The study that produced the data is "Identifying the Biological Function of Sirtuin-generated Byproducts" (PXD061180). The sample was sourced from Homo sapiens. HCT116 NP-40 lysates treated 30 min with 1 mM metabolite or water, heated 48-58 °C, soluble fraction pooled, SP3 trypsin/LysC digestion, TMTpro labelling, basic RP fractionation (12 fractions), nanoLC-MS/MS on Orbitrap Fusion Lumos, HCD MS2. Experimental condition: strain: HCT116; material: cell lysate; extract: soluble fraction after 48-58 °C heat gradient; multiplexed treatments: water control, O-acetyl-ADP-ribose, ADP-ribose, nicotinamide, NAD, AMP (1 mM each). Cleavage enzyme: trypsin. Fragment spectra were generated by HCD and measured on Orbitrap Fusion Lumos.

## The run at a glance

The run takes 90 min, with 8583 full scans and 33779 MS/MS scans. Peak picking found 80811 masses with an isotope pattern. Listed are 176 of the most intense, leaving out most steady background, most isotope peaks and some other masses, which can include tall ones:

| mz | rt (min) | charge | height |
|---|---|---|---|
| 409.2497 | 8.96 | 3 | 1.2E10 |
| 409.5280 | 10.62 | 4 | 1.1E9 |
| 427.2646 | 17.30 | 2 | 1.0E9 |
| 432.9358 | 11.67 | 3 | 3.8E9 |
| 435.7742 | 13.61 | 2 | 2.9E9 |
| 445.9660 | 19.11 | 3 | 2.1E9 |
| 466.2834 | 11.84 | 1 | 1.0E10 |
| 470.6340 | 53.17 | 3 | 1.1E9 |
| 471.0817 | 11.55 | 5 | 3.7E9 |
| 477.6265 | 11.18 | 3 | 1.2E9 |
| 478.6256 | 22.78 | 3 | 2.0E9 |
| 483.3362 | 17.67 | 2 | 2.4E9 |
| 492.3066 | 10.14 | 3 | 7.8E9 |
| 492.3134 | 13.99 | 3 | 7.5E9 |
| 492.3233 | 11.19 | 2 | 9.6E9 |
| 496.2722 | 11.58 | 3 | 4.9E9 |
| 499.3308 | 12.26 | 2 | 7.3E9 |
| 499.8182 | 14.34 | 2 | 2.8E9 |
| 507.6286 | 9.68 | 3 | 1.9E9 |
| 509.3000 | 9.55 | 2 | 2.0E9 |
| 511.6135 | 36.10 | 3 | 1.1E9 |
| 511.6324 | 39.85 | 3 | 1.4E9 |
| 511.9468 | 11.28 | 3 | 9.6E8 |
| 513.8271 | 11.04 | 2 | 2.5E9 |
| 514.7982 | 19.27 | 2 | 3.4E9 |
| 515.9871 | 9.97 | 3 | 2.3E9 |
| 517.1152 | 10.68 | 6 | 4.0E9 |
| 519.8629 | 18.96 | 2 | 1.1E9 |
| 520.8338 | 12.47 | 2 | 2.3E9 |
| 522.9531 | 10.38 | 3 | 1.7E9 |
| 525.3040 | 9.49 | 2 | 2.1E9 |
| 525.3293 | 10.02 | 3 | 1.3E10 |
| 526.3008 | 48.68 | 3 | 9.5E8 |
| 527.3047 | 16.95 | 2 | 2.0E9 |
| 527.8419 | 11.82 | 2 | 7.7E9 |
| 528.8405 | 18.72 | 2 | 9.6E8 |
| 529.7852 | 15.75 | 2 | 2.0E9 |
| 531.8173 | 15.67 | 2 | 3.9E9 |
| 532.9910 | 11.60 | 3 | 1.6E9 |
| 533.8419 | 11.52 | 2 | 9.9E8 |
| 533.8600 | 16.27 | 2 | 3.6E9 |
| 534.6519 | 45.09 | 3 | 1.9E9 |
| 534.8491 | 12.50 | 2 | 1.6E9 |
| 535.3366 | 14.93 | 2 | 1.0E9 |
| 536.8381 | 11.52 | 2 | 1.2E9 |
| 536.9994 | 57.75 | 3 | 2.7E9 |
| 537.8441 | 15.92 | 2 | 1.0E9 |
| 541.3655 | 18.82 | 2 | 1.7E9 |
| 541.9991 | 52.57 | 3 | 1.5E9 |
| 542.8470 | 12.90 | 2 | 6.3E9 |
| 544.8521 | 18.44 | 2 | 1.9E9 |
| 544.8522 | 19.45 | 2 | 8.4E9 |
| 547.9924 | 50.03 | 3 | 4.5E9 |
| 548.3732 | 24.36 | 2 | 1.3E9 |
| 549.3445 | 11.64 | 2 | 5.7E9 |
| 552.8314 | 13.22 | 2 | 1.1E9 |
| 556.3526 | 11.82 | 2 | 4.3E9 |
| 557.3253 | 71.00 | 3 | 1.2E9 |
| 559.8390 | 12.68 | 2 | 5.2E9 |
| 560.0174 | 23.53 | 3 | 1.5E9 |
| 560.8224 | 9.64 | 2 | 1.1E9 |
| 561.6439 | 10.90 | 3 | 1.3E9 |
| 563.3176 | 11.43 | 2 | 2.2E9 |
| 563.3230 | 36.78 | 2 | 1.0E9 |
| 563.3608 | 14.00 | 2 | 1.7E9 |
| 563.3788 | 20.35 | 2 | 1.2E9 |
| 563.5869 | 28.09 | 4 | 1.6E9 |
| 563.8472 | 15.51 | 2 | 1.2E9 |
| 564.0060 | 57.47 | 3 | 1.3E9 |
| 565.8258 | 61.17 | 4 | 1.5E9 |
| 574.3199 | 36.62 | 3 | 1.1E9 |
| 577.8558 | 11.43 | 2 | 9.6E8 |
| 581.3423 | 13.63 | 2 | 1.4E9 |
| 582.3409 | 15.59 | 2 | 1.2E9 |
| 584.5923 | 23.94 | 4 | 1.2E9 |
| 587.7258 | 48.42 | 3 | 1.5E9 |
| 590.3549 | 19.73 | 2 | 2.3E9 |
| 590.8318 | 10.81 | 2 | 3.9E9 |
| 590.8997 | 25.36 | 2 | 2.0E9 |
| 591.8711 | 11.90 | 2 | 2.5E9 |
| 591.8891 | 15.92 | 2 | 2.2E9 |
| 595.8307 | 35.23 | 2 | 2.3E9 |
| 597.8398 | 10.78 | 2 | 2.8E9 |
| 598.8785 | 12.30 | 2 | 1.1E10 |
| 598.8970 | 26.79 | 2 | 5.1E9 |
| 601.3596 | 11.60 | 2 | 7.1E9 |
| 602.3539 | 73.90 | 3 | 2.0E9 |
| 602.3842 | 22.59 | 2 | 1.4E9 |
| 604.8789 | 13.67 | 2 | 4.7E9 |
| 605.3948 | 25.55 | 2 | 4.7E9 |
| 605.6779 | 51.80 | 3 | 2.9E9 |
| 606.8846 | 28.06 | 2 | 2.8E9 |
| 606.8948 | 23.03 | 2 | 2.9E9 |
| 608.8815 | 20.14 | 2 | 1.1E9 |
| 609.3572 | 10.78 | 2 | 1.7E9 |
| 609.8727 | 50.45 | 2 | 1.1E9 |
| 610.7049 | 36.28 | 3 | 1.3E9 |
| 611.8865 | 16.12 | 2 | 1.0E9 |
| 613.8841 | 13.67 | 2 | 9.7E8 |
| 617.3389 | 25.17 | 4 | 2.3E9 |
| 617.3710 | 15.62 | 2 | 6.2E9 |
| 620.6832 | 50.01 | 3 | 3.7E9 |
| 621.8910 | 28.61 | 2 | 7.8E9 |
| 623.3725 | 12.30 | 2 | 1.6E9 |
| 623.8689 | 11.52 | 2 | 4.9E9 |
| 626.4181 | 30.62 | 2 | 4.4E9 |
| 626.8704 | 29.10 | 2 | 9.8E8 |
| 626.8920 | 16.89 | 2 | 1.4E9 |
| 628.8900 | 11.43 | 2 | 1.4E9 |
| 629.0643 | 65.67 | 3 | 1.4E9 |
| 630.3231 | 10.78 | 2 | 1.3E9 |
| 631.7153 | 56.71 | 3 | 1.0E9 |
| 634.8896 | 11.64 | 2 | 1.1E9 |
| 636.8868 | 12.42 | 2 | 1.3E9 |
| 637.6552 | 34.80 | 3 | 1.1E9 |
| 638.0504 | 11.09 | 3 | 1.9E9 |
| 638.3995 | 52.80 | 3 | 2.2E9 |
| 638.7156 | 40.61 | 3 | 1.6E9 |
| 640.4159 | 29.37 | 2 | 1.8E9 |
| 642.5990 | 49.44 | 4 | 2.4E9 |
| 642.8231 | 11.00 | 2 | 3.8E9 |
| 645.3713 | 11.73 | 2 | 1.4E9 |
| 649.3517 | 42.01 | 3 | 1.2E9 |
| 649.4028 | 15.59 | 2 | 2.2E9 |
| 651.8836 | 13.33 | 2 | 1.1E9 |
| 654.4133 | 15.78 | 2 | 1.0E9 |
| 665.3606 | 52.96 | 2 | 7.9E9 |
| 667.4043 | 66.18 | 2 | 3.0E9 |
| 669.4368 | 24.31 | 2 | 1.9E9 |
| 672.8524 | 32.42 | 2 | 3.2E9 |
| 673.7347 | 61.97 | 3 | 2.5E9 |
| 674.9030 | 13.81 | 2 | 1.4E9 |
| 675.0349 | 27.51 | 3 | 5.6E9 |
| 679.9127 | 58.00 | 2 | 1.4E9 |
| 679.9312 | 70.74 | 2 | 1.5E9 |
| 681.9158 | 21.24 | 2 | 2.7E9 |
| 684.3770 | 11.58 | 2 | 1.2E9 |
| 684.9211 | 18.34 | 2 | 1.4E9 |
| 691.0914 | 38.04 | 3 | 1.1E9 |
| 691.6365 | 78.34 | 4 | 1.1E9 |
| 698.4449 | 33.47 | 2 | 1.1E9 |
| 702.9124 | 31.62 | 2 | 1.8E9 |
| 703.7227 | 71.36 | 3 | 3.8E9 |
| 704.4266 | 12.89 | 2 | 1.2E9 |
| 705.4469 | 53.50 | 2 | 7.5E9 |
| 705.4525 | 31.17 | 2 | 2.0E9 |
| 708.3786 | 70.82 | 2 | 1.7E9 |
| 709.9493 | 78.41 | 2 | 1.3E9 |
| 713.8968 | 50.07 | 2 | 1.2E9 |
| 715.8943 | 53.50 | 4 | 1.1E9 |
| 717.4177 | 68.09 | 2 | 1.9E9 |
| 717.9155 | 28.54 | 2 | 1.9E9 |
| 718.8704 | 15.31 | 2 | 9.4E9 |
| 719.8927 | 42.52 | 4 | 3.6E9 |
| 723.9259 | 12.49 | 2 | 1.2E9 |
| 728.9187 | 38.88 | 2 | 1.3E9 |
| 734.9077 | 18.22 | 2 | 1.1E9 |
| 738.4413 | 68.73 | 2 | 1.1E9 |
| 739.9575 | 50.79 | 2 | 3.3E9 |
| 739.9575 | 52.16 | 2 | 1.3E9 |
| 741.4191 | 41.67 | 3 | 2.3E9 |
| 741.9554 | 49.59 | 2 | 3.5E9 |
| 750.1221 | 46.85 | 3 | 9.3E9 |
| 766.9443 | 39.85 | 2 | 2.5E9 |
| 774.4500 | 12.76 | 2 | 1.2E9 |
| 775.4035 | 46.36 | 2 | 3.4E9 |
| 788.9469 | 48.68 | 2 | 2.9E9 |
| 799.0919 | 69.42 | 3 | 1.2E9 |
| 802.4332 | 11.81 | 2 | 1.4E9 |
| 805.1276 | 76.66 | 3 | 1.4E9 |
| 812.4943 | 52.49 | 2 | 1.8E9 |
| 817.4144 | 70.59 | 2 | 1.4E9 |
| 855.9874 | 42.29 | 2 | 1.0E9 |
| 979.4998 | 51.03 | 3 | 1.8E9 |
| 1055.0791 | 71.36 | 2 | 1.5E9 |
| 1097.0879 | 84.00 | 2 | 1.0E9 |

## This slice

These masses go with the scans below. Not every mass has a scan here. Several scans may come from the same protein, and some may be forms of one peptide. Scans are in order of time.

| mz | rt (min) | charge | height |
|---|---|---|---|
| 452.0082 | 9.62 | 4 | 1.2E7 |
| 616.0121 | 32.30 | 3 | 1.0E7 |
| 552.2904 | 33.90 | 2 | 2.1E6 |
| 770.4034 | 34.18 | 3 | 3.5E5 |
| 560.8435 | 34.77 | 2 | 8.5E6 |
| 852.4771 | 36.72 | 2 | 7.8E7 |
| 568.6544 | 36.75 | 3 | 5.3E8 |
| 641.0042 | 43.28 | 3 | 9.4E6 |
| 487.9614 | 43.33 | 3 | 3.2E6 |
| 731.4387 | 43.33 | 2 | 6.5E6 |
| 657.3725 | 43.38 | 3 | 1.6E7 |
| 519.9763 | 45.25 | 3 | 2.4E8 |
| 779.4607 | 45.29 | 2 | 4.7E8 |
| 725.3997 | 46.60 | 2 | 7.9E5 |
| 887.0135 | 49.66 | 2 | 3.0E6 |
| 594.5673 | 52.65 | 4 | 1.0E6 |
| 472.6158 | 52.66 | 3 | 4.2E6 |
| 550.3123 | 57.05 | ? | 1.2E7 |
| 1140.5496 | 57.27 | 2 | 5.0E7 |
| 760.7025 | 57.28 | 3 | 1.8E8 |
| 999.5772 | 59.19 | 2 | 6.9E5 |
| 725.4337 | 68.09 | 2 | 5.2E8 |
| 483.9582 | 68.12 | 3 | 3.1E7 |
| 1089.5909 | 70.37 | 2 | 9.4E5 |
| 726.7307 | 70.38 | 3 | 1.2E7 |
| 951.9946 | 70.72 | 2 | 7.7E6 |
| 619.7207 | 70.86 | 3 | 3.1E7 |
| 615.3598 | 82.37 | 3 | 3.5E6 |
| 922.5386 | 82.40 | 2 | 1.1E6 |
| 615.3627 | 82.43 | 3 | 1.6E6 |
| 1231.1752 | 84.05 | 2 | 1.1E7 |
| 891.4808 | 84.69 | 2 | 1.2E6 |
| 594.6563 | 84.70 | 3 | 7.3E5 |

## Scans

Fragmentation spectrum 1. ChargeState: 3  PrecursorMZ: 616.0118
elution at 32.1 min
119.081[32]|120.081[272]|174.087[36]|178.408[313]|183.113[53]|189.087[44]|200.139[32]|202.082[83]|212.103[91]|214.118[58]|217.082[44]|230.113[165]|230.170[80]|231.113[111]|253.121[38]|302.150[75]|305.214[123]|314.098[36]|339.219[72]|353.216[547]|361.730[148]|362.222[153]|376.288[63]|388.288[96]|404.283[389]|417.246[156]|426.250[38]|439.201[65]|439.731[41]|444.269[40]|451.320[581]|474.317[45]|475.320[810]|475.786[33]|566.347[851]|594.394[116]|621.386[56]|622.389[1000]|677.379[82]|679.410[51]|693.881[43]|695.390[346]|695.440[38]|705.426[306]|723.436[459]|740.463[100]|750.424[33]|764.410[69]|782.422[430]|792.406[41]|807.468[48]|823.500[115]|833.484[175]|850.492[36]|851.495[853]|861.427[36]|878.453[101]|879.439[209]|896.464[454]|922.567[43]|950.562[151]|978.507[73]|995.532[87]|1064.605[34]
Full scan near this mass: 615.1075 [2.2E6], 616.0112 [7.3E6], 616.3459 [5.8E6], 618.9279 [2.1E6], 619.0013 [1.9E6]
Best candidate: [TMTpro]-VAFTQVNSEDK[TMTpro], probability 99%
From: Large ribosomal subunit protein eL8 (RPL7A, P62424)
Peaks accounted for: 451.320 y1, 566.347 y2, 695.390 y3, 782.422 y4, 896.464 y5, 995.532 y6, 404.283 b1, 475.320 b2, 622.389 b3, 723.436 b4, 851.495 b5, 950.562 b6, 1064.605 b7, 677.379 y3-18, 764.410 y4-18, 878.453 y5-18, 879.439 y5-17, 439.731 y5-18^2, 978.507 y6-17, 705.426 b4-18, 833.484 b5-18, 376.288 a1, 594.394 a3, 695.440 a4, 823.500 a5, 922.567 a6, 174.087 int(NS-28), 189.087 int(SE-28), 202.082 int(NS), 212.103 int(TQ-18), 214.118 int(VN), 217.082 int(SE), 230.113 int(TQ), 120.081 F immonium, 305.214 tag ion

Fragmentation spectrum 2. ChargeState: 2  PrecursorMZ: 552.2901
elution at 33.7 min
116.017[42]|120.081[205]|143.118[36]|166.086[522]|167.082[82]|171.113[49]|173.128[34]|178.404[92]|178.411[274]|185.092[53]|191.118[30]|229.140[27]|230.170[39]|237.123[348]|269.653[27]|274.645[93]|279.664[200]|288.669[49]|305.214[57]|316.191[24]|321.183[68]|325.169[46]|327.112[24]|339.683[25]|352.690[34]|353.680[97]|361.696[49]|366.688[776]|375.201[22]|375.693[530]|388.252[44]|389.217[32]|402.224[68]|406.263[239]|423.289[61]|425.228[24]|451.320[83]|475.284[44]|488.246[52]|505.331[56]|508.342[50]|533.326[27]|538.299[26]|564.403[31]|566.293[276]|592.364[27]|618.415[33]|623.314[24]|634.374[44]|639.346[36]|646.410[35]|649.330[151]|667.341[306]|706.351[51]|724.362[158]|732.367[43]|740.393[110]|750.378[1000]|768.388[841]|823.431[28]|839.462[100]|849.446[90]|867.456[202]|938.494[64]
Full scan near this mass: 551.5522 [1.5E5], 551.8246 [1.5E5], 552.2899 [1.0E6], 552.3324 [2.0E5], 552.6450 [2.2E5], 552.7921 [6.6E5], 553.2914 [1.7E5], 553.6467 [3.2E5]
Best candidate: [TMTpro]-TC[Carbamidomethyl]TTVAF, probability 99%
From: Large ribosomal subunit protein eL8 (RPL7A, P62424)
Peaks accounted for: 166.086 y1, 237.123 y2, 406.263 b1, 566.293 b2, 667.341 b3, 768.388 b4, 867.456 b5, 938.494 b6, 649.330 b3-18, 750.378 b4-18, 849.446 b5-18, 538.299 a2, 639.346 a3, 740.393 a4, 839.462 a5, 143.118 int(VA-28), 171.113 int(VA), 120.081 F immonium, 305.214 tag ion

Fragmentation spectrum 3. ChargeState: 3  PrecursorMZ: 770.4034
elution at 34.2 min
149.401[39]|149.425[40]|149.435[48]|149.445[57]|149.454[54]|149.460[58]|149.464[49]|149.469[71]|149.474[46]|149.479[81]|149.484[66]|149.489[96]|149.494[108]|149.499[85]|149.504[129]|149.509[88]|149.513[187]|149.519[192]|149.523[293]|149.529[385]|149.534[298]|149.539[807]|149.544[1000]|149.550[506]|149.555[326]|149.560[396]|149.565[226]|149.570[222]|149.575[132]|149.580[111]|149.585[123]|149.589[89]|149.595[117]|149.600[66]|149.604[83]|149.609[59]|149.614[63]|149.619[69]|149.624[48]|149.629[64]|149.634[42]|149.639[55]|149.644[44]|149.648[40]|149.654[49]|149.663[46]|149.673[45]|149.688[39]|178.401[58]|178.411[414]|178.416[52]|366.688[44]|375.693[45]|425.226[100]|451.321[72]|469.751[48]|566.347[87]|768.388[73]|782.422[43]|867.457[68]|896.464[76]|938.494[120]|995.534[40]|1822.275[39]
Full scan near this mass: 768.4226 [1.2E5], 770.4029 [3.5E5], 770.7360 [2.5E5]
Relative to scan 1, the neutral mass is about 463.17 Da heavier. Recurring here: scan 1's y1, y2, y4, y5 and y6. Moved by the same mass: scan 1's b1 to 867.457 (b5 here), b2 to 938.494 (b6 here).
Best candidate: [TMTpro]-TC[Carbamidomethyl]TTVAFTQVNSEDK[TMTpro], probability 90%
From: Large ribosomal subunit protein eL8 (RPL7A, P62424)
Peaks accounted for: 451.321 y1, 566.347 y2, 782.422 y4, 896.464 y5, 995.534 y6, 768.388 b4, 867.457 b5, 938.494 b6

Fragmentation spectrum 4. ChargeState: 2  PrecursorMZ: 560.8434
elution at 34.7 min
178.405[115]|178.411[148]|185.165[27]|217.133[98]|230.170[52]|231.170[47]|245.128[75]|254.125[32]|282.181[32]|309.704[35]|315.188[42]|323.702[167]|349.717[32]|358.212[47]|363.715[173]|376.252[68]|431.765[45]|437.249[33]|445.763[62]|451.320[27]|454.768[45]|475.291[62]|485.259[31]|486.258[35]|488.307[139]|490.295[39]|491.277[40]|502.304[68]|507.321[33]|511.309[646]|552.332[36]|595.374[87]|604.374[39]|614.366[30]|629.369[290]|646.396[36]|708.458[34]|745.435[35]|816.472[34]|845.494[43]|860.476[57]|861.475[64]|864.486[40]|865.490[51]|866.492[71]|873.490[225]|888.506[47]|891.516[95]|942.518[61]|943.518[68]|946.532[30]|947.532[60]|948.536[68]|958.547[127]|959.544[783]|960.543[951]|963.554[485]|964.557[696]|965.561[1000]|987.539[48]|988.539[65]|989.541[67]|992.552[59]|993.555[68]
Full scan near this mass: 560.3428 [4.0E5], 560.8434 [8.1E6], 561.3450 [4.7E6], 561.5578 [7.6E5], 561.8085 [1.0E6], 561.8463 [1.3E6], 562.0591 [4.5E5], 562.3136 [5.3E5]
Best candidate: [TMTpro]-ANRPFLV, probability 50%; or anything else, probability 50%
From: Antithrombin-III (SERPINC1, P01008), if the peptide is right
Peaks accounted for: 231.170 y2, 475.291 y4, 745.435 y6, 376.252 b1, 490.295 b2, 646.396 b3, 445.763 b5^2, 502.304 b6^2, 614.366 y5-17, 629.369 b3-17, 363.715 b4-17^2, 873.490 b5-17, 437.249 b5-17^2, 552.332 parent-17^2

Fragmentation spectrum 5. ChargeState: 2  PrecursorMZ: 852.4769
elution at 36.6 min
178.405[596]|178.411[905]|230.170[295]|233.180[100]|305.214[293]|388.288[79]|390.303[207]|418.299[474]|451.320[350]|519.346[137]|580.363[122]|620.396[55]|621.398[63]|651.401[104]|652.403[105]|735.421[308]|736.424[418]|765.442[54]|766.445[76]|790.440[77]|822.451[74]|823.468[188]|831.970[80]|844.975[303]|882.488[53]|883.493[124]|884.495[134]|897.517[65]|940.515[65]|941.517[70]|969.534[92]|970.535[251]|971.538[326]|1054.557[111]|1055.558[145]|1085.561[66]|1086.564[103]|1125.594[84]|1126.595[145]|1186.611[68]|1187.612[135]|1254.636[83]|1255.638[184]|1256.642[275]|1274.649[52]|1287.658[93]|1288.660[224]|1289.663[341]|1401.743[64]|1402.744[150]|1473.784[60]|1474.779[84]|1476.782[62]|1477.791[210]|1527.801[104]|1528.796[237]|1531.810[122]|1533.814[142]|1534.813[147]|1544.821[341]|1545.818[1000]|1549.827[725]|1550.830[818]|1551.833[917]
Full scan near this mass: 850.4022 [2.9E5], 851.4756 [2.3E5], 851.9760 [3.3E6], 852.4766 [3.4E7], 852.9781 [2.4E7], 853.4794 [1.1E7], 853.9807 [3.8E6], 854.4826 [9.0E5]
Best candidate: [TMTpro]-LTTDFGNAEK[TMTpro], probability 90%
From: Transferrin receptor protein 1 (TFRC, P02786)
Peaks accounted for: 451.320 y1, 580.363 y2, 651.401 y3, 765.442 y4, 969.534 y6, 418.299 b1, 519.346 b2, 620.396 b3, 735.421 b4, 882.488 b5, 390.303 a1, 305.214 tag ion

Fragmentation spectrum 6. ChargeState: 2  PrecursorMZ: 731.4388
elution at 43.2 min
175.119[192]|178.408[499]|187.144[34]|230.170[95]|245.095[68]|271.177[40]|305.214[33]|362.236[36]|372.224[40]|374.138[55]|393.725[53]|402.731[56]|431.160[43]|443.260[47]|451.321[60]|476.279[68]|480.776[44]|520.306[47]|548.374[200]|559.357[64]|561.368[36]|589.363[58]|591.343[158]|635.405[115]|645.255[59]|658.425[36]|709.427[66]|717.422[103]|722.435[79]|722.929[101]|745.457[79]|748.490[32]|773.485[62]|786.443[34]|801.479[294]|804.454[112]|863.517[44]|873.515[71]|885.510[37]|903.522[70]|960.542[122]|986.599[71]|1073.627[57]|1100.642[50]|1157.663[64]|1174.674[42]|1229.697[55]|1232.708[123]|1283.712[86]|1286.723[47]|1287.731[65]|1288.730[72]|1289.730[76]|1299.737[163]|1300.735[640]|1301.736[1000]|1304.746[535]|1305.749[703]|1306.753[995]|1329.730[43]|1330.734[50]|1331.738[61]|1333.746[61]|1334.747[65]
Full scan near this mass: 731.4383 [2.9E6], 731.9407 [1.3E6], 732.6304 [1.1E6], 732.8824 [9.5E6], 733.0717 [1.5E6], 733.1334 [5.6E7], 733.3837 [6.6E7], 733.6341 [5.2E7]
Best candidate: [TMTpro]-GNLQSVGLTLR, probability 99%
From: PDZ domain-containing protein 8 (PDZD8, Q8NEN9)
Peaks accounted for: 175.119 y1, 559.357 y5, 658.425 y6, 745.457 y7, 873.515 y8, 986.599 y9, 1100.642 y10, 362.236 b1, 476.279 b2, 589.363 b3, 717.422 b4, 804.454 b5, 903.522 b6, 960.542 b7, 1073.627 b8, 1174.674 b9, 271.177 y2-17, 372.224 y3-17, 786.443 b5-18, 885.510 b6-18, 561.368 a3, 722.435 parent-18^2, 722.929 parent-17^2, 305.214 tag ion

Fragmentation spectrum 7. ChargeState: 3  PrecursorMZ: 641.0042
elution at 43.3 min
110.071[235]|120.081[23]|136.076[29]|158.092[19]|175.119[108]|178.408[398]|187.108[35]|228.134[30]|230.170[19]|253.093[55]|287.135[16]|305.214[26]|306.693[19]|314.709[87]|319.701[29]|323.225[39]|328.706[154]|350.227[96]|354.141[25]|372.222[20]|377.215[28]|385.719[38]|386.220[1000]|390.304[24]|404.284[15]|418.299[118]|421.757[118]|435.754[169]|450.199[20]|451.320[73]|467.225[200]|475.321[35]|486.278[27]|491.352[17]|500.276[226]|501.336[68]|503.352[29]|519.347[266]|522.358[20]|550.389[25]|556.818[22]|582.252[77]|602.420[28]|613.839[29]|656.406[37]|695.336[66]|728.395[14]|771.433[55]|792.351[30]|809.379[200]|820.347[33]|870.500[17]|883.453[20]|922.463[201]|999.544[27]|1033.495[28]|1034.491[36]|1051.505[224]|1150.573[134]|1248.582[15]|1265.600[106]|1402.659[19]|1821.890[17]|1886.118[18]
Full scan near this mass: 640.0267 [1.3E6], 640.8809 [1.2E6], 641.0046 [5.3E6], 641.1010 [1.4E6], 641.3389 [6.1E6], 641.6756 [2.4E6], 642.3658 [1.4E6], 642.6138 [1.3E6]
Best candidate: [TMTpro]-LTHDVELNLDYER, probability 99%
From: Transferrin receptor protein 1 (TFRC, P02786)
Peaks accounted for: 175.119 y1, 467.225 y3, 582.252 y4, 695.336 y5, 809.379 y6, 922.463 y7, 1051.505 y8, 1150.573 y9, 1265.600 y10, 1402.659 y11, 418.299 b1, 519.347 b2, 656.406 b3, 328.706 b3^2, 771.433 b4, 386.220 b4^2, 870.500 b5, 435.754 b5^2, 999.544 b6, 500.276 b6^2, 556.818 b7^2, 613.839 b8^2, 158.092 y1-17, 287.135 y2-17, 450.199 y3-17, 792.351 y6-17, 1033.495 y8-18, 1248.582 y10-17, 501.336 b2-18, 319.701 b3-18^2, 377.215 b4-18^2, 390.304 a1, 491.352 a2, 228.134 int(LN), 253.093 int(HD), 354.141 int(THD), 110.071 H immonium, 136.076 Y immonium, 305.214 tag ion, 1034.491 y8-18 isotope

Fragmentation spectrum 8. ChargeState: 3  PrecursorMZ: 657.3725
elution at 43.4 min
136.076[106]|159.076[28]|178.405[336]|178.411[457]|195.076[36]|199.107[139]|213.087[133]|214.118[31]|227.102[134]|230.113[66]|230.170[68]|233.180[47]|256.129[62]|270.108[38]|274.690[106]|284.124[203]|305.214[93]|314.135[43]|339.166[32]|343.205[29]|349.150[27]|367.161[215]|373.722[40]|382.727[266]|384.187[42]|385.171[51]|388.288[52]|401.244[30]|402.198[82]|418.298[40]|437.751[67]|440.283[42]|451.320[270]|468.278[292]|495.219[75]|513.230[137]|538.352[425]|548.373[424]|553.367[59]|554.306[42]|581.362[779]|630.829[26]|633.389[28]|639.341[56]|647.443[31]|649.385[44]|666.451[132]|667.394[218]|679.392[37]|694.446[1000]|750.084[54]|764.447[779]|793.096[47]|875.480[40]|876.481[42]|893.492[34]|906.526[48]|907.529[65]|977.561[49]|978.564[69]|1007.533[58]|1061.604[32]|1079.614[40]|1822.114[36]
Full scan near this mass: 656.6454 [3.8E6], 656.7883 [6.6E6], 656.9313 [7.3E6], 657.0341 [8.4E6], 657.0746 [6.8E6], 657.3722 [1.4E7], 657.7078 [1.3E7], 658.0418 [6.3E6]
Best candidate: [TMTpro]-YLIPN[Deamidated]ATQPESK[TMTpro], probability 98%
From: 14-3-3 protein beta/alpha (YWHAB, P31946)
Peaks accounted for: 451.320 y1, 538.352 y2, 667.394 y3, 764.447 y4, 382.727 y4^2, 468.278 b1, 581.362 b2, 694.446 b3, 906.526 b5, 977.561 b6, 649.385 y3-18, 373.722 y4-18^2, 875.480 y5-17, 437.751 y5-18^2, 440.283 a1, 553.367 a2, 666.451 a3, 199.107 int(PE-28), 213.087 int(PN[Deamidated]), 227.102 int(PE), 230.113 int(TQ), 284.124 int(PN[Deamidated]A), 314.135 int(PES), 385.171 int(PN[Deamidated]AT), 513.230 int(PN[Deamidated]ATQ), 136.076 Y immonium, 305.214 tag ion, 876.481 y5-17 isotope

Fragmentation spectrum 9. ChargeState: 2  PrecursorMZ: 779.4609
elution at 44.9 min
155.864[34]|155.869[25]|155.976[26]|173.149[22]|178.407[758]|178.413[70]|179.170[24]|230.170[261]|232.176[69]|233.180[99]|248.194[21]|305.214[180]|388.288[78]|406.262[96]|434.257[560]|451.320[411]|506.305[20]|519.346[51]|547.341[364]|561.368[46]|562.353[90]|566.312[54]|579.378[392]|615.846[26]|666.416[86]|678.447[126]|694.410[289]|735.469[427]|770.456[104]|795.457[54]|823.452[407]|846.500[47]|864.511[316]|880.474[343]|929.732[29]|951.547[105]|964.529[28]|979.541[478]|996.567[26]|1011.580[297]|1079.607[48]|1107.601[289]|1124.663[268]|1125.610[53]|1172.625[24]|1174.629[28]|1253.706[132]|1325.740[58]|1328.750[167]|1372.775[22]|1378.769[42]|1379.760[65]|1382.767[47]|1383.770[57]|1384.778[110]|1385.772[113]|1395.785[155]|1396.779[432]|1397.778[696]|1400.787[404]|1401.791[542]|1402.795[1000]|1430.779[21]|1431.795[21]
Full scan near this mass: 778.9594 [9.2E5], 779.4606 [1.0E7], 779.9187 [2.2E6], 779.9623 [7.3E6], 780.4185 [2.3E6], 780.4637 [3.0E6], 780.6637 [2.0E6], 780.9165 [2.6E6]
Best candidate: [TMTpro]-ELFEGVQK[TMTpro], probability 99%
From: Protein regulator of cytokinesis 1 (PRC1, O43663)
Peaks accounted for: 451.320 y1, 579.378 y2, 678.447 y3, 735.469 y4, 864.511 y5, 1011.580 y6, 1124.663 y7, 434.257 b1, 547.341 b2, 694.410 b3, 823.452 b4, 880.474 b5, 979.541 b6, 1107.601 b7, 561.368 y2-18, 562.353 y2-17, 846.500 y5-18, 406.262 a1, 519.346 a2, 666.416 a3, 795.457 a4, 951.547 a6, 1079.607 a7, 770.456 parent-18^2, 305.214 tag ion

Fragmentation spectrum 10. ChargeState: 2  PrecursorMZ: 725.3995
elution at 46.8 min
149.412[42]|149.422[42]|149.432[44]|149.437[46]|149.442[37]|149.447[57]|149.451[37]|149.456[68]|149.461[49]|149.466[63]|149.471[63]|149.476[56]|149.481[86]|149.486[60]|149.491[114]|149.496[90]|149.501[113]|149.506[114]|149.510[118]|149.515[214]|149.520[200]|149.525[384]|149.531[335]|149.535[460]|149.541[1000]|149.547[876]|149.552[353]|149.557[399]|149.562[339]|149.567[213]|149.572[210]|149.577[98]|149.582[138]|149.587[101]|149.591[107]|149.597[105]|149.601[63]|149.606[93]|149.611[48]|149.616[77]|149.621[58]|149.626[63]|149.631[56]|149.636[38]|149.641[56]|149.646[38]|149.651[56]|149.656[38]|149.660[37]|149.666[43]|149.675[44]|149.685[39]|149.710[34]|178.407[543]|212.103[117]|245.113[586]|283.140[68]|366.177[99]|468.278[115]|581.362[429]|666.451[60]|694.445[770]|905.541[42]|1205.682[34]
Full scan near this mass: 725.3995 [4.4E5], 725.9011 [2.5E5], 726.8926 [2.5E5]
Against scan 8, this peptide measures about 520.31 Da lighter. The peaks in common include that scan's b1, b2 and b3.
Best candidate: [TMTpro]-YLIPNATQPE, probability 95%
From: 14-3-3 protein beta/alpha (YWHAB, P31946)
Peaks accounted for: 245.113 y2, 468.278 b1, 581.362 b2, 694.445 b3, 905.541 b5, 1205.682 b8, 666.451 a3

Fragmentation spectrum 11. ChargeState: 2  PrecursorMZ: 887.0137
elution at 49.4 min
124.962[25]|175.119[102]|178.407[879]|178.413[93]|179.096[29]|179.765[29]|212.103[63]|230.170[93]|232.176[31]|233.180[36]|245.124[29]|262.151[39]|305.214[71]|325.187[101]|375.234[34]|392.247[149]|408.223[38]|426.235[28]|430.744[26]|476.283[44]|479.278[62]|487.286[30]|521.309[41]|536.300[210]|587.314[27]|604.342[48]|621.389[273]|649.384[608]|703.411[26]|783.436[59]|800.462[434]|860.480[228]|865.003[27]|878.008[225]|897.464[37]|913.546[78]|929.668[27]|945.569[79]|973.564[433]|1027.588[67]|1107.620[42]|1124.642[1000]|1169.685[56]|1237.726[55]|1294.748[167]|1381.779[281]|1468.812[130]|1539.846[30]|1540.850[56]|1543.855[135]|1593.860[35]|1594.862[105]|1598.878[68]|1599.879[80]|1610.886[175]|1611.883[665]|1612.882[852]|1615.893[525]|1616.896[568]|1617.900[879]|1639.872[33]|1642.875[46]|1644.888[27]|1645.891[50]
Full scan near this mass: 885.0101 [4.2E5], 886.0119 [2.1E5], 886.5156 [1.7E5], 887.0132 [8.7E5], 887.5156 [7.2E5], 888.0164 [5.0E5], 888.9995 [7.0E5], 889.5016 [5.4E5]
Best candidate: [TMTpro]-SSGLPNIPVQTISR, probability 99%
From: Transferrin receptor protein 1 (TFRC, P02786)
Peaks accounted for: 175.119 y1, 262.151 y2, 375.234 y3, 476.283 y4, 604.342 y5, 703.411 y6, 800.462 y7, 913.546 y8, 1027.588 y9, 1124.642 y10, 1237.726 y11, 1294.748 y12, 1381.779 y13, 392.247 b1, 479.278 b2, 536.300 b3, 649.384 b4, 860.480 b6, 973.564 b7, 1169.685 b9, 245.124 y2-17, 587.314 y5-17, 783.436 y7-17, 1107.620 y10-17, 621.389 a4, 945.569 a7, 878.008 parent-18^2, 212.103 int(PN), 325.187 int(LPN), 426.235 int(PVQT), 521.309 int(PNIPV), 305.214 tag ion

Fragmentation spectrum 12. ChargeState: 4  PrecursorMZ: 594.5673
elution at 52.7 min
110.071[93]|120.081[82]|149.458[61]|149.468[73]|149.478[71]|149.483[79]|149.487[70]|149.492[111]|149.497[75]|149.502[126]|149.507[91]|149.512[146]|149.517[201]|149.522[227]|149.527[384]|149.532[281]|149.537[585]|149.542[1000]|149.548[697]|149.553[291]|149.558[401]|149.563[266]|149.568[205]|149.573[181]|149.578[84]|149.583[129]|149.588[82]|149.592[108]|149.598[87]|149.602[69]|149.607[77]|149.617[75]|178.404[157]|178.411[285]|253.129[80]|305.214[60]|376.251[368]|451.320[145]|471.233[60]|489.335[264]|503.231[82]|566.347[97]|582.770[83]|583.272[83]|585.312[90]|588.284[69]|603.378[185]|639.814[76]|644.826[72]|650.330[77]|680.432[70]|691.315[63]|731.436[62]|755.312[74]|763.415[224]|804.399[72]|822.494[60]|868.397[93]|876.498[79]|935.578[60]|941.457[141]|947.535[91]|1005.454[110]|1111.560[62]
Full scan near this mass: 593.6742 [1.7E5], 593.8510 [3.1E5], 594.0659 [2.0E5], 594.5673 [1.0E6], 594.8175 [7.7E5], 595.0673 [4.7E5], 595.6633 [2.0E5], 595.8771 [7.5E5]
Best candidate: [TMTpro]-ALNQEQVIAVHIDNGFM[Oxidation]R, probability 99%
From: GMP synthase [glutamine-hydrolyzing] (GMPS, P49915)
Peaks accounted for: 755.312 y6, 868.397 y7, 1005.454 y8, 503.231 y8^2, 588.284 y10^2, 644.826 y11^2, 376.251 b1, 489.335 b2, 603.378 b3, 731.436 b4, 691.315 y6-64, 804.399 y7-64, 941.457 y8-64, 471.233 y8-64^2, 1111.560 y10-64, 110.071 H immonium, 120.081 F immonium, 305.214 tag ion

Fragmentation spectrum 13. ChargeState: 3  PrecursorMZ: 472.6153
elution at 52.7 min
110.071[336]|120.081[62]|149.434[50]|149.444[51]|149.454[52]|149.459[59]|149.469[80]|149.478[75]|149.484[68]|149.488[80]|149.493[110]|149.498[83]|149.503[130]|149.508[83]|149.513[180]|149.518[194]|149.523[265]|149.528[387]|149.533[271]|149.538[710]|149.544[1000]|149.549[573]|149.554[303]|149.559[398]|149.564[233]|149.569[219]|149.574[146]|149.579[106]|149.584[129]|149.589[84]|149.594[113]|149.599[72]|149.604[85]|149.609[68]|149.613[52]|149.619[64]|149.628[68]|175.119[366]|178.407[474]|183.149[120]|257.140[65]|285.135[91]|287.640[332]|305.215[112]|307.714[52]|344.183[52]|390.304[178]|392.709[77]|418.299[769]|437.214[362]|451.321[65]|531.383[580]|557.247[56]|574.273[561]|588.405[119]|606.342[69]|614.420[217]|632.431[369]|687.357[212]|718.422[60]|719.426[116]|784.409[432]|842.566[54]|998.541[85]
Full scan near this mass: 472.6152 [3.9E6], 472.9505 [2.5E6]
Best candidate: [TMTpro]-ILTPLHFDR, probability 99%
From: GMP synthase [glutamine-hydrolyzing] (GMPS, P49915)
Peaks accounted for: 175.119 y1, 437.214 y3, 574.273 y4, 287.640 y4^2, 687.357 y5, 344.183 y5^2, 784.409 y6, 392.709 y6^2, 998.541 y8, 418.299 b1, 531.383 b2, 632.431 b3, 842.566 b5, 557.247 y4-17, 614.420 b3-18, 390.304 a1, 110.071 H immonium, 120.081 F immonium, 305.215 tag ion

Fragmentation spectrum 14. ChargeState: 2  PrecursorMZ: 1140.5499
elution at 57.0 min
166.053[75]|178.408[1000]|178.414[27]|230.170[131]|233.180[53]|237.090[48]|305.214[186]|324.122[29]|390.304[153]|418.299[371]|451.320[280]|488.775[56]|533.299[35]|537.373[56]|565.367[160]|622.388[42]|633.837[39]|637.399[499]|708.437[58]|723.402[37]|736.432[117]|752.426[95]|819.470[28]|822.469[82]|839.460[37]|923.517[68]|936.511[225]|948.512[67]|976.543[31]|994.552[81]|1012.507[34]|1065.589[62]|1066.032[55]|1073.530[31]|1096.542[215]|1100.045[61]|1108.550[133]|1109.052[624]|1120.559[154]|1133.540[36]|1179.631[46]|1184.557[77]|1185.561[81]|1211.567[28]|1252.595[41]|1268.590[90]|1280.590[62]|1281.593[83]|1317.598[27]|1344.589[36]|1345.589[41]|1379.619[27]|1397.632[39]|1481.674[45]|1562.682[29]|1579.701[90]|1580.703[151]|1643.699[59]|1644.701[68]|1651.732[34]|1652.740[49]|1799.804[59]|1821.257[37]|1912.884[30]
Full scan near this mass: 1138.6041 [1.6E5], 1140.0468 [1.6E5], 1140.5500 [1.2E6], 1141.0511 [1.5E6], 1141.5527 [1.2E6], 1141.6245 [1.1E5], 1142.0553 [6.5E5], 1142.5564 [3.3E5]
Best candidate: [TMTpro]-LFGNM[Oxidation]EGDC[Carbamidomethyl]PSDWK[TMTpro], probability 99%
From: Transferrin receptor protein 1 (TFRC, P02786)
Peaks accounted for: 451.320 y1, 637.399 y2, 752.426 y3, 839.460 y4, 936.511 y5, 1096.542 y6, 1211.567 y7, 1268.590 y8, 1397.632 y9, 418.299 b1, 565.367 b2, 622.388 b3, 736.432 b4, 1012.507 b6, 1184.557 b8, 1344.589 b9, 1643.699 b12, 1379.619 y9-18, 1651.732 y12-64, 819.470 b5-64, 948.512 b6-64, 1120.559 b8-64, 1280.590 b9-64, 1579.701 b12-64, 390.304 a1, 537.373 a2, 708.437 a4, 1108.550 parent-64^2, 305.214 tag ion, 1185.561 b8 isotope, 1281.593 b9-64 isotope, 1345.589 b9 isotope, 1580.703 b12-64 isotope, 1644.701 b12 isotope, 1652.740 y12-64 isotope

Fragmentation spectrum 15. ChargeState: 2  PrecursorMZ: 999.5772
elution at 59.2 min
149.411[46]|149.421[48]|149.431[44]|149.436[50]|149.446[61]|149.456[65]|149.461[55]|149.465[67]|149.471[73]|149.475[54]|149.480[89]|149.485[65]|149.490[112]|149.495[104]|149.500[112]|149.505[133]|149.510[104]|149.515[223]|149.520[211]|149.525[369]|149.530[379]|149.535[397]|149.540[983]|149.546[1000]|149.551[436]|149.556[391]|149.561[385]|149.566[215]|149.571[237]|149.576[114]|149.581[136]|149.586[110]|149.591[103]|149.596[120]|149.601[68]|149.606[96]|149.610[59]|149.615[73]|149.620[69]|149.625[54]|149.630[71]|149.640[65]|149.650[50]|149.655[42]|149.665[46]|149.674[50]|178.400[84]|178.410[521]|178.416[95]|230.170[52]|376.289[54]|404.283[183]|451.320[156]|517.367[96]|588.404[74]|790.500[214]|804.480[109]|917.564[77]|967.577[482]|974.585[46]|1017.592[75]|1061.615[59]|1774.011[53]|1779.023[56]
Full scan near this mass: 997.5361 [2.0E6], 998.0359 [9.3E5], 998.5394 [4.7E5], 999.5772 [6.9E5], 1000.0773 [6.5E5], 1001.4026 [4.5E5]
Best candidate: [TMTpro]-VIASELGSM[Oxidation]PELK[TMTpro], probability 90%
From: Leucine--tRNA ligase, cytoplasmic (LARS1, Q9P2J5)
Peaks accounted for: 451.320 y1, 790.500 y4, 404.283 b1, 517.367 b2, 588.404 b3, 804.480 b5, 917.564 b6, 974.585 b7, 1061.615 b8, 1017.592 y7-64, 376.289 a1, 967.577 parent-64^2

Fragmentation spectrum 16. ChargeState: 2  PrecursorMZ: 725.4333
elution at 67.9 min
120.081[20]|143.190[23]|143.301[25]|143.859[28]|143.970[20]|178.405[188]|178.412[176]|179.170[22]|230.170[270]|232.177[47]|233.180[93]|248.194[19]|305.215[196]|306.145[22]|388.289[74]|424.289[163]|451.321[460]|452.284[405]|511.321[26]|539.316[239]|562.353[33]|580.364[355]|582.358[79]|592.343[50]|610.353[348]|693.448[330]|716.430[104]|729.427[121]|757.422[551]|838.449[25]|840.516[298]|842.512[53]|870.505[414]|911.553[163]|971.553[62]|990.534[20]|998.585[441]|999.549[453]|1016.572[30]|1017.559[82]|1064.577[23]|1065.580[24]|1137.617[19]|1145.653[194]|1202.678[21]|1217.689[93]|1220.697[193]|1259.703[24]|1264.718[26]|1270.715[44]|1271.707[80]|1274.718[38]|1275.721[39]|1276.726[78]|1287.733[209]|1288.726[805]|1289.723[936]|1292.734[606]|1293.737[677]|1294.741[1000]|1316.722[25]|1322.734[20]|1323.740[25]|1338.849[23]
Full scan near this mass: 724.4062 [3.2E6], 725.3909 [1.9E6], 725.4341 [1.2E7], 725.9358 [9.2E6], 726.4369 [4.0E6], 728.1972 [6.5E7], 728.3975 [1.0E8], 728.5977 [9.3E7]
Best candidate: [TMTpro]-FSAFLEK[TMTpro], probability 99%
From: Glycogen phosphorylase, brain form (PYGB, P11216)
Peaks accounted for: 451.321 y1, 580.364 y2, 693.448 y3, 840.516 y4, 911.553 y5, 998.585 y6, 452.284 b1, 539.316 b2, 610.353 b3, 757.422 b4, 870.505 b5, 999.549 b6, 562.353 y2-18, 592.343 b3-18, 424.289 a1, 511.321 a2, 582.358 a3, 729.427 a4, 842.512 a5, 971.553 a6, 716.430 parent-18^2, 306.145 int(SAF), 120.081 F immonium, 305.215 tag ion

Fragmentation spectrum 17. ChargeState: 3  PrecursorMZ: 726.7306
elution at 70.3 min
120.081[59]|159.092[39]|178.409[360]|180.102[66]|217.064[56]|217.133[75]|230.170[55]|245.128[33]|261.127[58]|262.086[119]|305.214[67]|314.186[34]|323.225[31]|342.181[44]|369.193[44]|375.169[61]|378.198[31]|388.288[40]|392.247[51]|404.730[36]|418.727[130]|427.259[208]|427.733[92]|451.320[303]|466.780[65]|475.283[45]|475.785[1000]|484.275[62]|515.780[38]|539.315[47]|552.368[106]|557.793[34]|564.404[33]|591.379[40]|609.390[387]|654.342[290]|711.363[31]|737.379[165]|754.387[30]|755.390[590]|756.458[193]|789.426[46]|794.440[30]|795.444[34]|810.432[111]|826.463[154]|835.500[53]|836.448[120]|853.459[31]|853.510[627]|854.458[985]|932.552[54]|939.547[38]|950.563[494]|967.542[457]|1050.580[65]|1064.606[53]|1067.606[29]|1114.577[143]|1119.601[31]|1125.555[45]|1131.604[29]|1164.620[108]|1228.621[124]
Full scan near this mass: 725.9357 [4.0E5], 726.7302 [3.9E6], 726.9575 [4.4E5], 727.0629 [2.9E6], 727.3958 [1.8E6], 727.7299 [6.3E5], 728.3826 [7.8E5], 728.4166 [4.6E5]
Best candidate: [TMTpro]-SFDTVIM[Oxidation]NPPFGTK[TMTpro], probability 99%
From: rRNA N(6)-adenosine-methyltransferase METTL5 (METTL5, Q9NRN9)
Peaks accounted for: 451.320 y1, 552.368 y2, 609.390 y3, 756.458 y4, 853.510 y5, 427.259 y5^2, 950.563 y6, 475.785 y6^2, 1064.606 y7, 392.247 b1, 539.315 b2, 654.342 b3, 755.390 b4, 854.458 b5, 967.542 b6, 1114.577 b7, 1228.621 b8, 591.379 y3-18, 835.500 y5-18, 932.552 y6-18, 466.780 y6-18^2, 737.379 b4-18, 836.448 b5-18, 1050.580 b7-64, 1164.620 b8-64, 826.463 a5, 939.547 a6, 217.133 int(PF-28), 245.128 int(PF), 261.127 int(IM[Oxidation]), 262.086 int(M[Oxidation]N), 342.181 int(PPF), 375.169 int(IM[Oxidation]N), 120.081 F immonium, 305.214 tag ion

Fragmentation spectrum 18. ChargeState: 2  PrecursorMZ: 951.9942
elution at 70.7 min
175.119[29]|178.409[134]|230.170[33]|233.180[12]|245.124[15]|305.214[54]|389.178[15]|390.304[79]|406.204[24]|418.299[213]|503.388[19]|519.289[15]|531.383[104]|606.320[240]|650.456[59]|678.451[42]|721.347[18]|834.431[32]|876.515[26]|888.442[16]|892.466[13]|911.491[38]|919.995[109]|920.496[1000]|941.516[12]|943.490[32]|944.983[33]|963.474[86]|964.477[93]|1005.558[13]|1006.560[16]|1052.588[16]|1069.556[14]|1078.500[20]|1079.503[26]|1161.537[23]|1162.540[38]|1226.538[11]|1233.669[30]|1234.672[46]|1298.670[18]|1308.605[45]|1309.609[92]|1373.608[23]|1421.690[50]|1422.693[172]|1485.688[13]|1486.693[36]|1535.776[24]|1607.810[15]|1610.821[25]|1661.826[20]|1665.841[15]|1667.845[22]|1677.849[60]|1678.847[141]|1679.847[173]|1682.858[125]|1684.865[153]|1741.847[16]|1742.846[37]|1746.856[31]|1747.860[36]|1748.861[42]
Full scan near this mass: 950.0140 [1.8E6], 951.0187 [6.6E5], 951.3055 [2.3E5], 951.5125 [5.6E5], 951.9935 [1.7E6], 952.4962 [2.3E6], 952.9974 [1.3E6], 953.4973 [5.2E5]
Best candidate: [TMTpro]-IIFM[Oxidation]DEIDSIGSSR, probability 99%
From: 26S proteasome regulatory subunit 8 (PSMC5, P62195)
Peaks accounted for: 175.119 y1, 406.204 y4, 519.289 y5, 606.320 y6, 721.347 y7, 834.431 y8, 963.474 y9, 1078.500 y10, 1485.688 y13, 418.299 b1, 531.383 b2, 678.451 b3, 1069.556 b6, 245.124 y2-17, 389.178 y4-17, 1161.537 y11-64, 1308.605 y12-64, 1421.690 y13-64, 876.515 b5-64, 1005.558 b6-64, 1233.669 b8-64, 390.304 a1, 503.388 a2, 650.456 a3, 919.995 parent-64^2, 305.214 tag ion, 964.477 y9 isotope, 1006.560 b6-64 isotope, 1079.503 y10 isotope

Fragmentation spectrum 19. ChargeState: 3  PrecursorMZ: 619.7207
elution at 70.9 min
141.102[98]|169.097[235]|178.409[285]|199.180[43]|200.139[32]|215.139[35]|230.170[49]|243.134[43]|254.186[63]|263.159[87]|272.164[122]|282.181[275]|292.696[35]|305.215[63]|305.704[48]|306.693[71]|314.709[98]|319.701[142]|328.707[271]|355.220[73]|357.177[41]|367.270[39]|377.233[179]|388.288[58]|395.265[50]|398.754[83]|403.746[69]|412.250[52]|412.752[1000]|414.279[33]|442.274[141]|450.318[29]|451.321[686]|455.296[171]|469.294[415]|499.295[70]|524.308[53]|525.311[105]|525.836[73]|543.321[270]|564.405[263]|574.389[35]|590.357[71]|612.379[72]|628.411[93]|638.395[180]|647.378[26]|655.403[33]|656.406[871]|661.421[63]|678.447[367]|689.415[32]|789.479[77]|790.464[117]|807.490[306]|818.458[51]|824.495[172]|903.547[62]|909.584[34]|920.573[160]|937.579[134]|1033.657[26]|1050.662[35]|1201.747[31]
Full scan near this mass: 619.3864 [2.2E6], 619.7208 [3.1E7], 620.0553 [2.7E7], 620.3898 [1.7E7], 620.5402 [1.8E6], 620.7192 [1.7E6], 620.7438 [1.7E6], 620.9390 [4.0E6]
Best candidate: [TMTpro]-HTLPALLENLK[TMTpro], probability 99%
From: Transferrin receptor protein 1 (TFRC, P02786)
Peaks accounted for: 451.321 y1, 564.405 y2, 678.447 y3, 807.490 y4, 920.573 y5, 1033.657 y6, 1201.747 y8, 442.274 b1, 543.321 b2, 272.164 b2^2, 656.406 b3, 328.707 b3^2, 377.233 b4^2, 824.495 b5, 412.752 b5^2, 937.579 b6, 469.294 b6^2, 1050.662 b7, 525.836 b7^2, 590.357 b8^2, 647.378 b9^2, 661.421 y3-17, 789.479 y4-18, 790.464 y4-17, 903.547 y5-17, 525.311 b2-18, 263.159 b2-18^2, 638.395 b3-18, 319.701 b3-18^2, 403.746 b5-18^2, 414.279 a1, 628.411 a3, 909.584 a6, 141.102 int(PA-28), 169.097 int(PA), 215.139 int(TL), 243.134 int(LE), 282.181 int(LPA), 357.177 int(LEN), 395.265 int(LPAL), 524.308 int(PALLE), 305.215 tag ion

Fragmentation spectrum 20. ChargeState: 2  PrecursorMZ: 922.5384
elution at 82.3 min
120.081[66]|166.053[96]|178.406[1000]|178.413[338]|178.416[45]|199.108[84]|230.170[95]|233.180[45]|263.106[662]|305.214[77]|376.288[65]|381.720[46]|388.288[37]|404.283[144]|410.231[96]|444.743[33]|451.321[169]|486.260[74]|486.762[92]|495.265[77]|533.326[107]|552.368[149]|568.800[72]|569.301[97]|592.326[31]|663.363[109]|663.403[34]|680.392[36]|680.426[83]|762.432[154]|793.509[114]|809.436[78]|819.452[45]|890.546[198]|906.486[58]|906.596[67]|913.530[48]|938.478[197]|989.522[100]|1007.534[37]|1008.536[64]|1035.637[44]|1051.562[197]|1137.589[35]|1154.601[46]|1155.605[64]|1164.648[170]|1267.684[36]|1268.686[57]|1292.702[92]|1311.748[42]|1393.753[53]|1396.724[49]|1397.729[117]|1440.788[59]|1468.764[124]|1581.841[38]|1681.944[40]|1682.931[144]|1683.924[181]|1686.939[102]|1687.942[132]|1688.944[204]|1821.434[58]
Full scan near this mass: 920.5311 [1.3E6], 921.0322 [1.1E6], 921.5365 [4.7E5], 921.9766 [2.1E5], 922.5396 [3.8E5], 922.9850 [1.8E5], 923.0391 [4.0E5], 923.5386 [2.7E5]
Best candidate: [TMTpro]-VEFEELLQTK[TMTpro], probability 99%
From: PDZ domain-containing protein 8 (PDZD8, Q8NEN9)
Peaks accounted for: 451.321 y1, 552.368 y2, 680.426 y3, 793.509 y4, 906.596 y5, 1035.637 y6, 1311.748 y8, 1440.788 y9, 404.283 b1, 533.326 b2, 680.392 b3, 809.436 b4, 938.478 b5, 1051.562 b6, 1164.648 b7, 1292.702 b8, 1393.753 b9, 663.403 y3-17, 376.288 a1, 913.530 parent-18^2, 120.081 F immonium, 305.214 tag ion

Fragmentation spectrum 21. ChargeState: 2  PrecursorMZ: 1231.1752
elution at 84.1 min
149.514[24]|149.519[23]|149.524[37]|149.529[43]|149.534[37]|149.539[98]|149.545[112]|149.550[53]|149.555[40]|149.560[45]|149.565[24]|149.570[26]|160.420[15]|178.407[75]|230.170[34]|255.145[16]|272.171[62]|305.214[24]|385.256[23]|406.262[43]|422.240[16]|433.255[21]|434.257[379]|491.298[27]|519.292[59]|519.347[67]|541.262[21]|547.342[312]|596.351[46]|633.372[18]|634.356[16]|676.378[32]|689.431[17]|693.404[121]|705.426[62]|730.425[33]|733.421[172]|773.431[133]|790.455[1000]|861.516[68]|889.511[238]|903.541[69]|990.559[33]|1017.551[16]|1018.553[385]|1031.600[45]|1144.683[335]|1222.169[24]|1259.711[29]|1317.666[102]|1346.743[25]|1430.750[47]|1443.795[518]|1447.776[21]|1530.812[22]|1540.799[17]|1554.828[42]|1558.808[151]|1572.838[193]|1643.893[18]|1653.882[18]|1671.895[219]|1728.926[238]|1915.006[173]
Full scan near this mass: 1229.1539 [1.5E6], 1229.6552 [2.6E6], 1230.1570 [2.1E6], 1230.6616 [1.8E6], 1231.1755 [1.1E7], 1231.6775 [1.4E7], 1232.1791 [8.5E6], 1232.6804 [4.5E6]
Best candidate: [TMTpro]-EIWGVEPSDLQIPPPNIPR, probability 99%
From: Glycogen phosphorylase, brain form (PYGB, P11216)
Peaks accounted for: 272.171 y2, 385.256 y3, 596.351 y5, 693.404 y6, 903.541 y8, 1031.600 y9, 1144.683 y10, 1259.711 y11, 1346.743 y12, 1443.795 y13, 1572.838 y14, 1728.926 y16, 1915.006 y17, 434.257 b1, 547.342 b2, 733.421 b3, 889.511 b5, 1018.553 b6, 1317.666 b9, 1430.750 b10, 1558.808 b11, 1671.895 b12, 255.145 y2-17, 676.378 y6-17, 773.431 y7-17, 1554.828 y14-18, 1540.799 b11-18, 1653.882 b12-18, 406.262 a1, 519.347 a2, 705.426 a3, 861.516 a5, 990.559 a6, 1530.812 a11, 1643.893 a12, 1222.169 parent-18^2, 422.240 int(PPNI), 519.292 int(PPPNI), 541.262 int(PSDLQ), 305.214 tag ion

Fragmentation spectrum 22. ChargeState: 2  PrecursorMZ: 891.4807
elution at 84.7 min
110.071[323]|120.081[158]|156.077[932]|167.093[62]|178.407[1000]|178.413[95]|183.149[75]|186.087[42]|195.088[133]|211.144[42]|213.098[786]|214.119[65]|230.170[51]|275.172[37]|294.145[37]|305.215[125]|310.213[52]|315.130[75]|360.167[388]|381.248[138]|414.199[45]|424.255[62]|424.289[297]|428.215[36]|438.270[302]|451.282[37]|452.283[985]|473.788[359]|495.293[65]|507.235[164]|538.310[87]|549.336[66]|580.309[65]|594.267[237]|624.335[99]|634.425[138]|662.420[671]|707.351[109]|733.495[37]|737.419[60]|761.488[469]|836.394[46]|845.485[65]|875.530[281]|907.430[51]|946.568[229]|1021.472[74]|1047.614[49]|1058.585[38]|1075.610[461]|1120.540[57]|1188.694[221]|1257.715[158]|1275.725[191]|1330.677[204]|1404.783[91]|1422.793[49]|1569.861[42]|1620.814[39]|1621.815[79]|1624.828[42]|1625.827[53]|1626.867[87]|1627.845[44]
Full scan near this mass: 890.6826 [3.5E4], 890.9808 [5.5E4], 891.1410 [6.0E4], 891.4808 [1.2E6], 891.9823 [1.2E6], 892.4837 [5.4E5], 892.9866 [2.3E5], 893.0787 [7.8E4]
Best candidate: [TMTpro]-FPIVNAELSFFGH, probability 99%
From: Transferrin receptor protein 1 (TFRC, P02786)
Peaks accounted for: 156.077 y1, 213.098 y2, 360.167 y3, 507.235 y4, 594.267 y5, 707.351 y6, 836.394 y7, 907.430 y8, 1021.472 y9, 1120.540 y10, 1330.677 y12, 452.283 b1, 549.336 b2, 662.420 b3, 761.488 b4, 875.530 b5, 946.568 b6, 1075.610 b7, 1188.694 b8, 1275.725 b9, 1422.793 b10, 1569.861 b11, 195.088 y2-18, 1058.585 b7-17, 1257.715 b9-18, 1404.783 b10-18, 424.289 a1, 634.425 a3, 733.495 a4, 1047.614 a7, 183.149 int(PI-28), 186.087 int(NA), 211.144 int(PI), 214.119 int(VN), 310.213 int(PIV), 315.130 int(NAE), 414.199 int(VNAE), 424.255 int(PIVN), 428.215 int(NAEL), 495.293 int(PIVNA), 624.335 int(PIVNAE), 110.071 H immonium, 120.081 F immonium, 305.215 tag ion

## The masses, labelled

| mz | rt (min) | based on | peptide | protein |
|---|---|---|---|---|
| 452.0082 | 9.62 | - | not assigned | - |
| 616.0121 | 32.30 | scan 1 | [TMTpro]-VAFTQVNSEDK[TMTpro] | RPL7A |
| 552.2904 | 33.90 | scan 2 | [TMTpro]-TC[Carbamidomethyl]TTVAF | RPL7A |
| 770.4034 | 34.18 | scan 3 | [TMTpro]-TC[Carbamidomethyl]TTVAFTQVNSEDK[TMTpro] | RPL7A |
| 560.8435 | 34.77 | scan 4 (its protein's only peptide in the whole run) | [TMTpro]-ANRPFLV (only a guess) | SERPINC1, if the peptide is right (rests on one peptide) |
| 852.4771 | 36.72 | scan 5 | [TMTpro]-LTTDFGNAEK[TMTpro] | TFRC |
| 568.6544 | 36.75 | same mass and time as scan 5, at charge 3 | [TMTpro]-LTTDFGNAEK[TMTpro] | TFRC |
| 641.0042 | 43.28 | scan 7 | [TMTpro]-LTHDVELNLDYER | TFRC |
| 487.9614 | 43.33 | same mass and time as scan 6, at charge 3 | [TMTpro]-GNLQSVGLTLR | PDZD8 |
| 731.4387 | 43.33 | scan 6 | [TMTpro]-GNLQSVGLTLR | PDZD8 |
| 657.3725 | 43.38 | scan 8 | [TMTpro]-YLIPN[Deamidated]ATQPESK[TMTpro] | YWHAB |
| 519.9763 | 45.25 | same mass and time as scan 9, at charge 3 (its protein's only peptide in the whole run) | [TMTpro]-ELFEGVQK[TMTpro] | PRC1 (rests on one peptide) |
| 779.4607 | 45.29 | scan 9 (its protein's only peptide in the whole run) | [TMTpro]-ELFEGVQK[TMTpro] | PRC1 (rests on one peptide) |
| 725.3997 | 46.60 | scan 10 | [TMTpro]-YLIPNATQPE | YWHAB |
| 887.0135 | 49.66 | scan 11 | [TMTpro]-SSGLPNIPVQTISR | TFRC |
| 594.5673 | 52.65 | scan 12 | [TMTpro]-ALNQEQVIAVHIDNGFM[Oxidation]R | GMPS |
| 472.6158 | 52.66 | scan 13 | [TMTpro]-ILTPLHFDR | GMPS |
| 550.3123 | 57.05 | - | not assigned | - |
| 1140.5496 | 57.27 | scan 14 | [TMTpro]-LFGNM[Oxidation]EGDC[Carbamidomethyl]PSDWK[TMTpro] | TFRC |
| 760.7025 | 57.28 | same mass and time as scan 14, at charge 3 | [TMTpro]-LFGNM[Oxidation]EGDC[Carbamidomethyl]PSDWK[TMTpro] | TFRC |
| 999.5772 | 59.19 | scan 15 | [TMTpro]-VIASELGSM[Oxidation]PELK[TMTpro] | LARS1 |
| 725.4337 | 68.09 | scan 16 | [TMTpro]-FSAFLEK[TMTpro] | PYGB |
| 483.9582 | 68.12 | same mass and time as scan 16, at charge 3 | [TMTpro]-FSAFLEK[TMTpro] | PYGB |
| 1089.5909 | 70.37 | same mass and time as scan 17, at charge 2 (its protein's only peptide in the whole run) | [TMTpro]-SFDTVIM[Oxidation]NPPFGTK[TMTpro] | METTL5 (rests on one peptide) |
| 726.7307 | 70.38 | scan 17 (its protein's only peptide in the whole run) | [TMTpro]-SFDTVIM[Oxidation]NPPFGTK[TMTpro] | METTL5 (rests on one peptide) |
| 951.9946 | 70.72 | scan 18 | [TMTpro]-IIFM[Oxidation]DEIDSIGSSR | PSMC5 |
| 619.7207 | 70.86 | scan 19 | [TMTpro]-HTLPALLENLK[TMTpro] | TFRC |
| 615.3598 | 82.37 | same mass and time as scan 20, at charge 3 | [TMTpro]-VEFEELLQTK[TMTpro] | PDZD8 |
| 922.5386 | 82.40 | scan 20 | [TMTpro]-VEFEELLQTK[TMTpro] | PDZD8 |
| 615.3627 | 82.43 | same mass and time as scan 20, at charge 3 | [TMTpro]-VEFEELLQTK[TMTpro] | PDZD8 |
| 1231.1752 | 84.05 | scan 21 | [TMTpro]-EIWGVEPSDLQIPPPNIPR | PYGB |
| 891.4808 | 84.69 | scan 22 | [TMTpro]-FPIVNAELSFFGH | TFRC |
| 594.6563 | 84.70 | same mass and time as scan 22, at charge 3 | [TMTpro]-FPIVNAELSFFGH | TFRC |

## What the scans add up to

- Scans 1, 2 and 3: 3 peptides of Large ribosomal subunit protein eL8 (RPL7A, P62424). These scans cover residues 198-212 of its 266 residues.
- Scans 5, 7, 11, 14, 19 and 22: 6 peptides of Transferrin receptor protein 1 (TFRC, P02786). These scans cover residues 288-300, 326-339, 345-358, 601-613, 656-665 and 707-717 of its 760 residues.
- Scans 6 and 20: 2 peptides of PDZ domain-containing protein 8 (PDZD8, Q8NEN9). These scans cover residues 125-134 and 372-382 of its 1154 residues.
- Scans 8 and 10: 2 peptides of 14-3-3 protein beta/alpha (YWHAB, P31946). These scans cover residues 106-117 of its 246 residues.
- Scans 12 and 13: 2 peptides of GMP synthase [glutamine-hydrolyzing] (GMPS, P49915). These scans cover residues 259-276 and 614-622 of its 693 residues.
- Scans 16 and 21: 2 peptides of Glycogen phosphorylase, brain form (PYGB, P11216). These scans cover residues 546-552 and 824-842 of its 843 residues.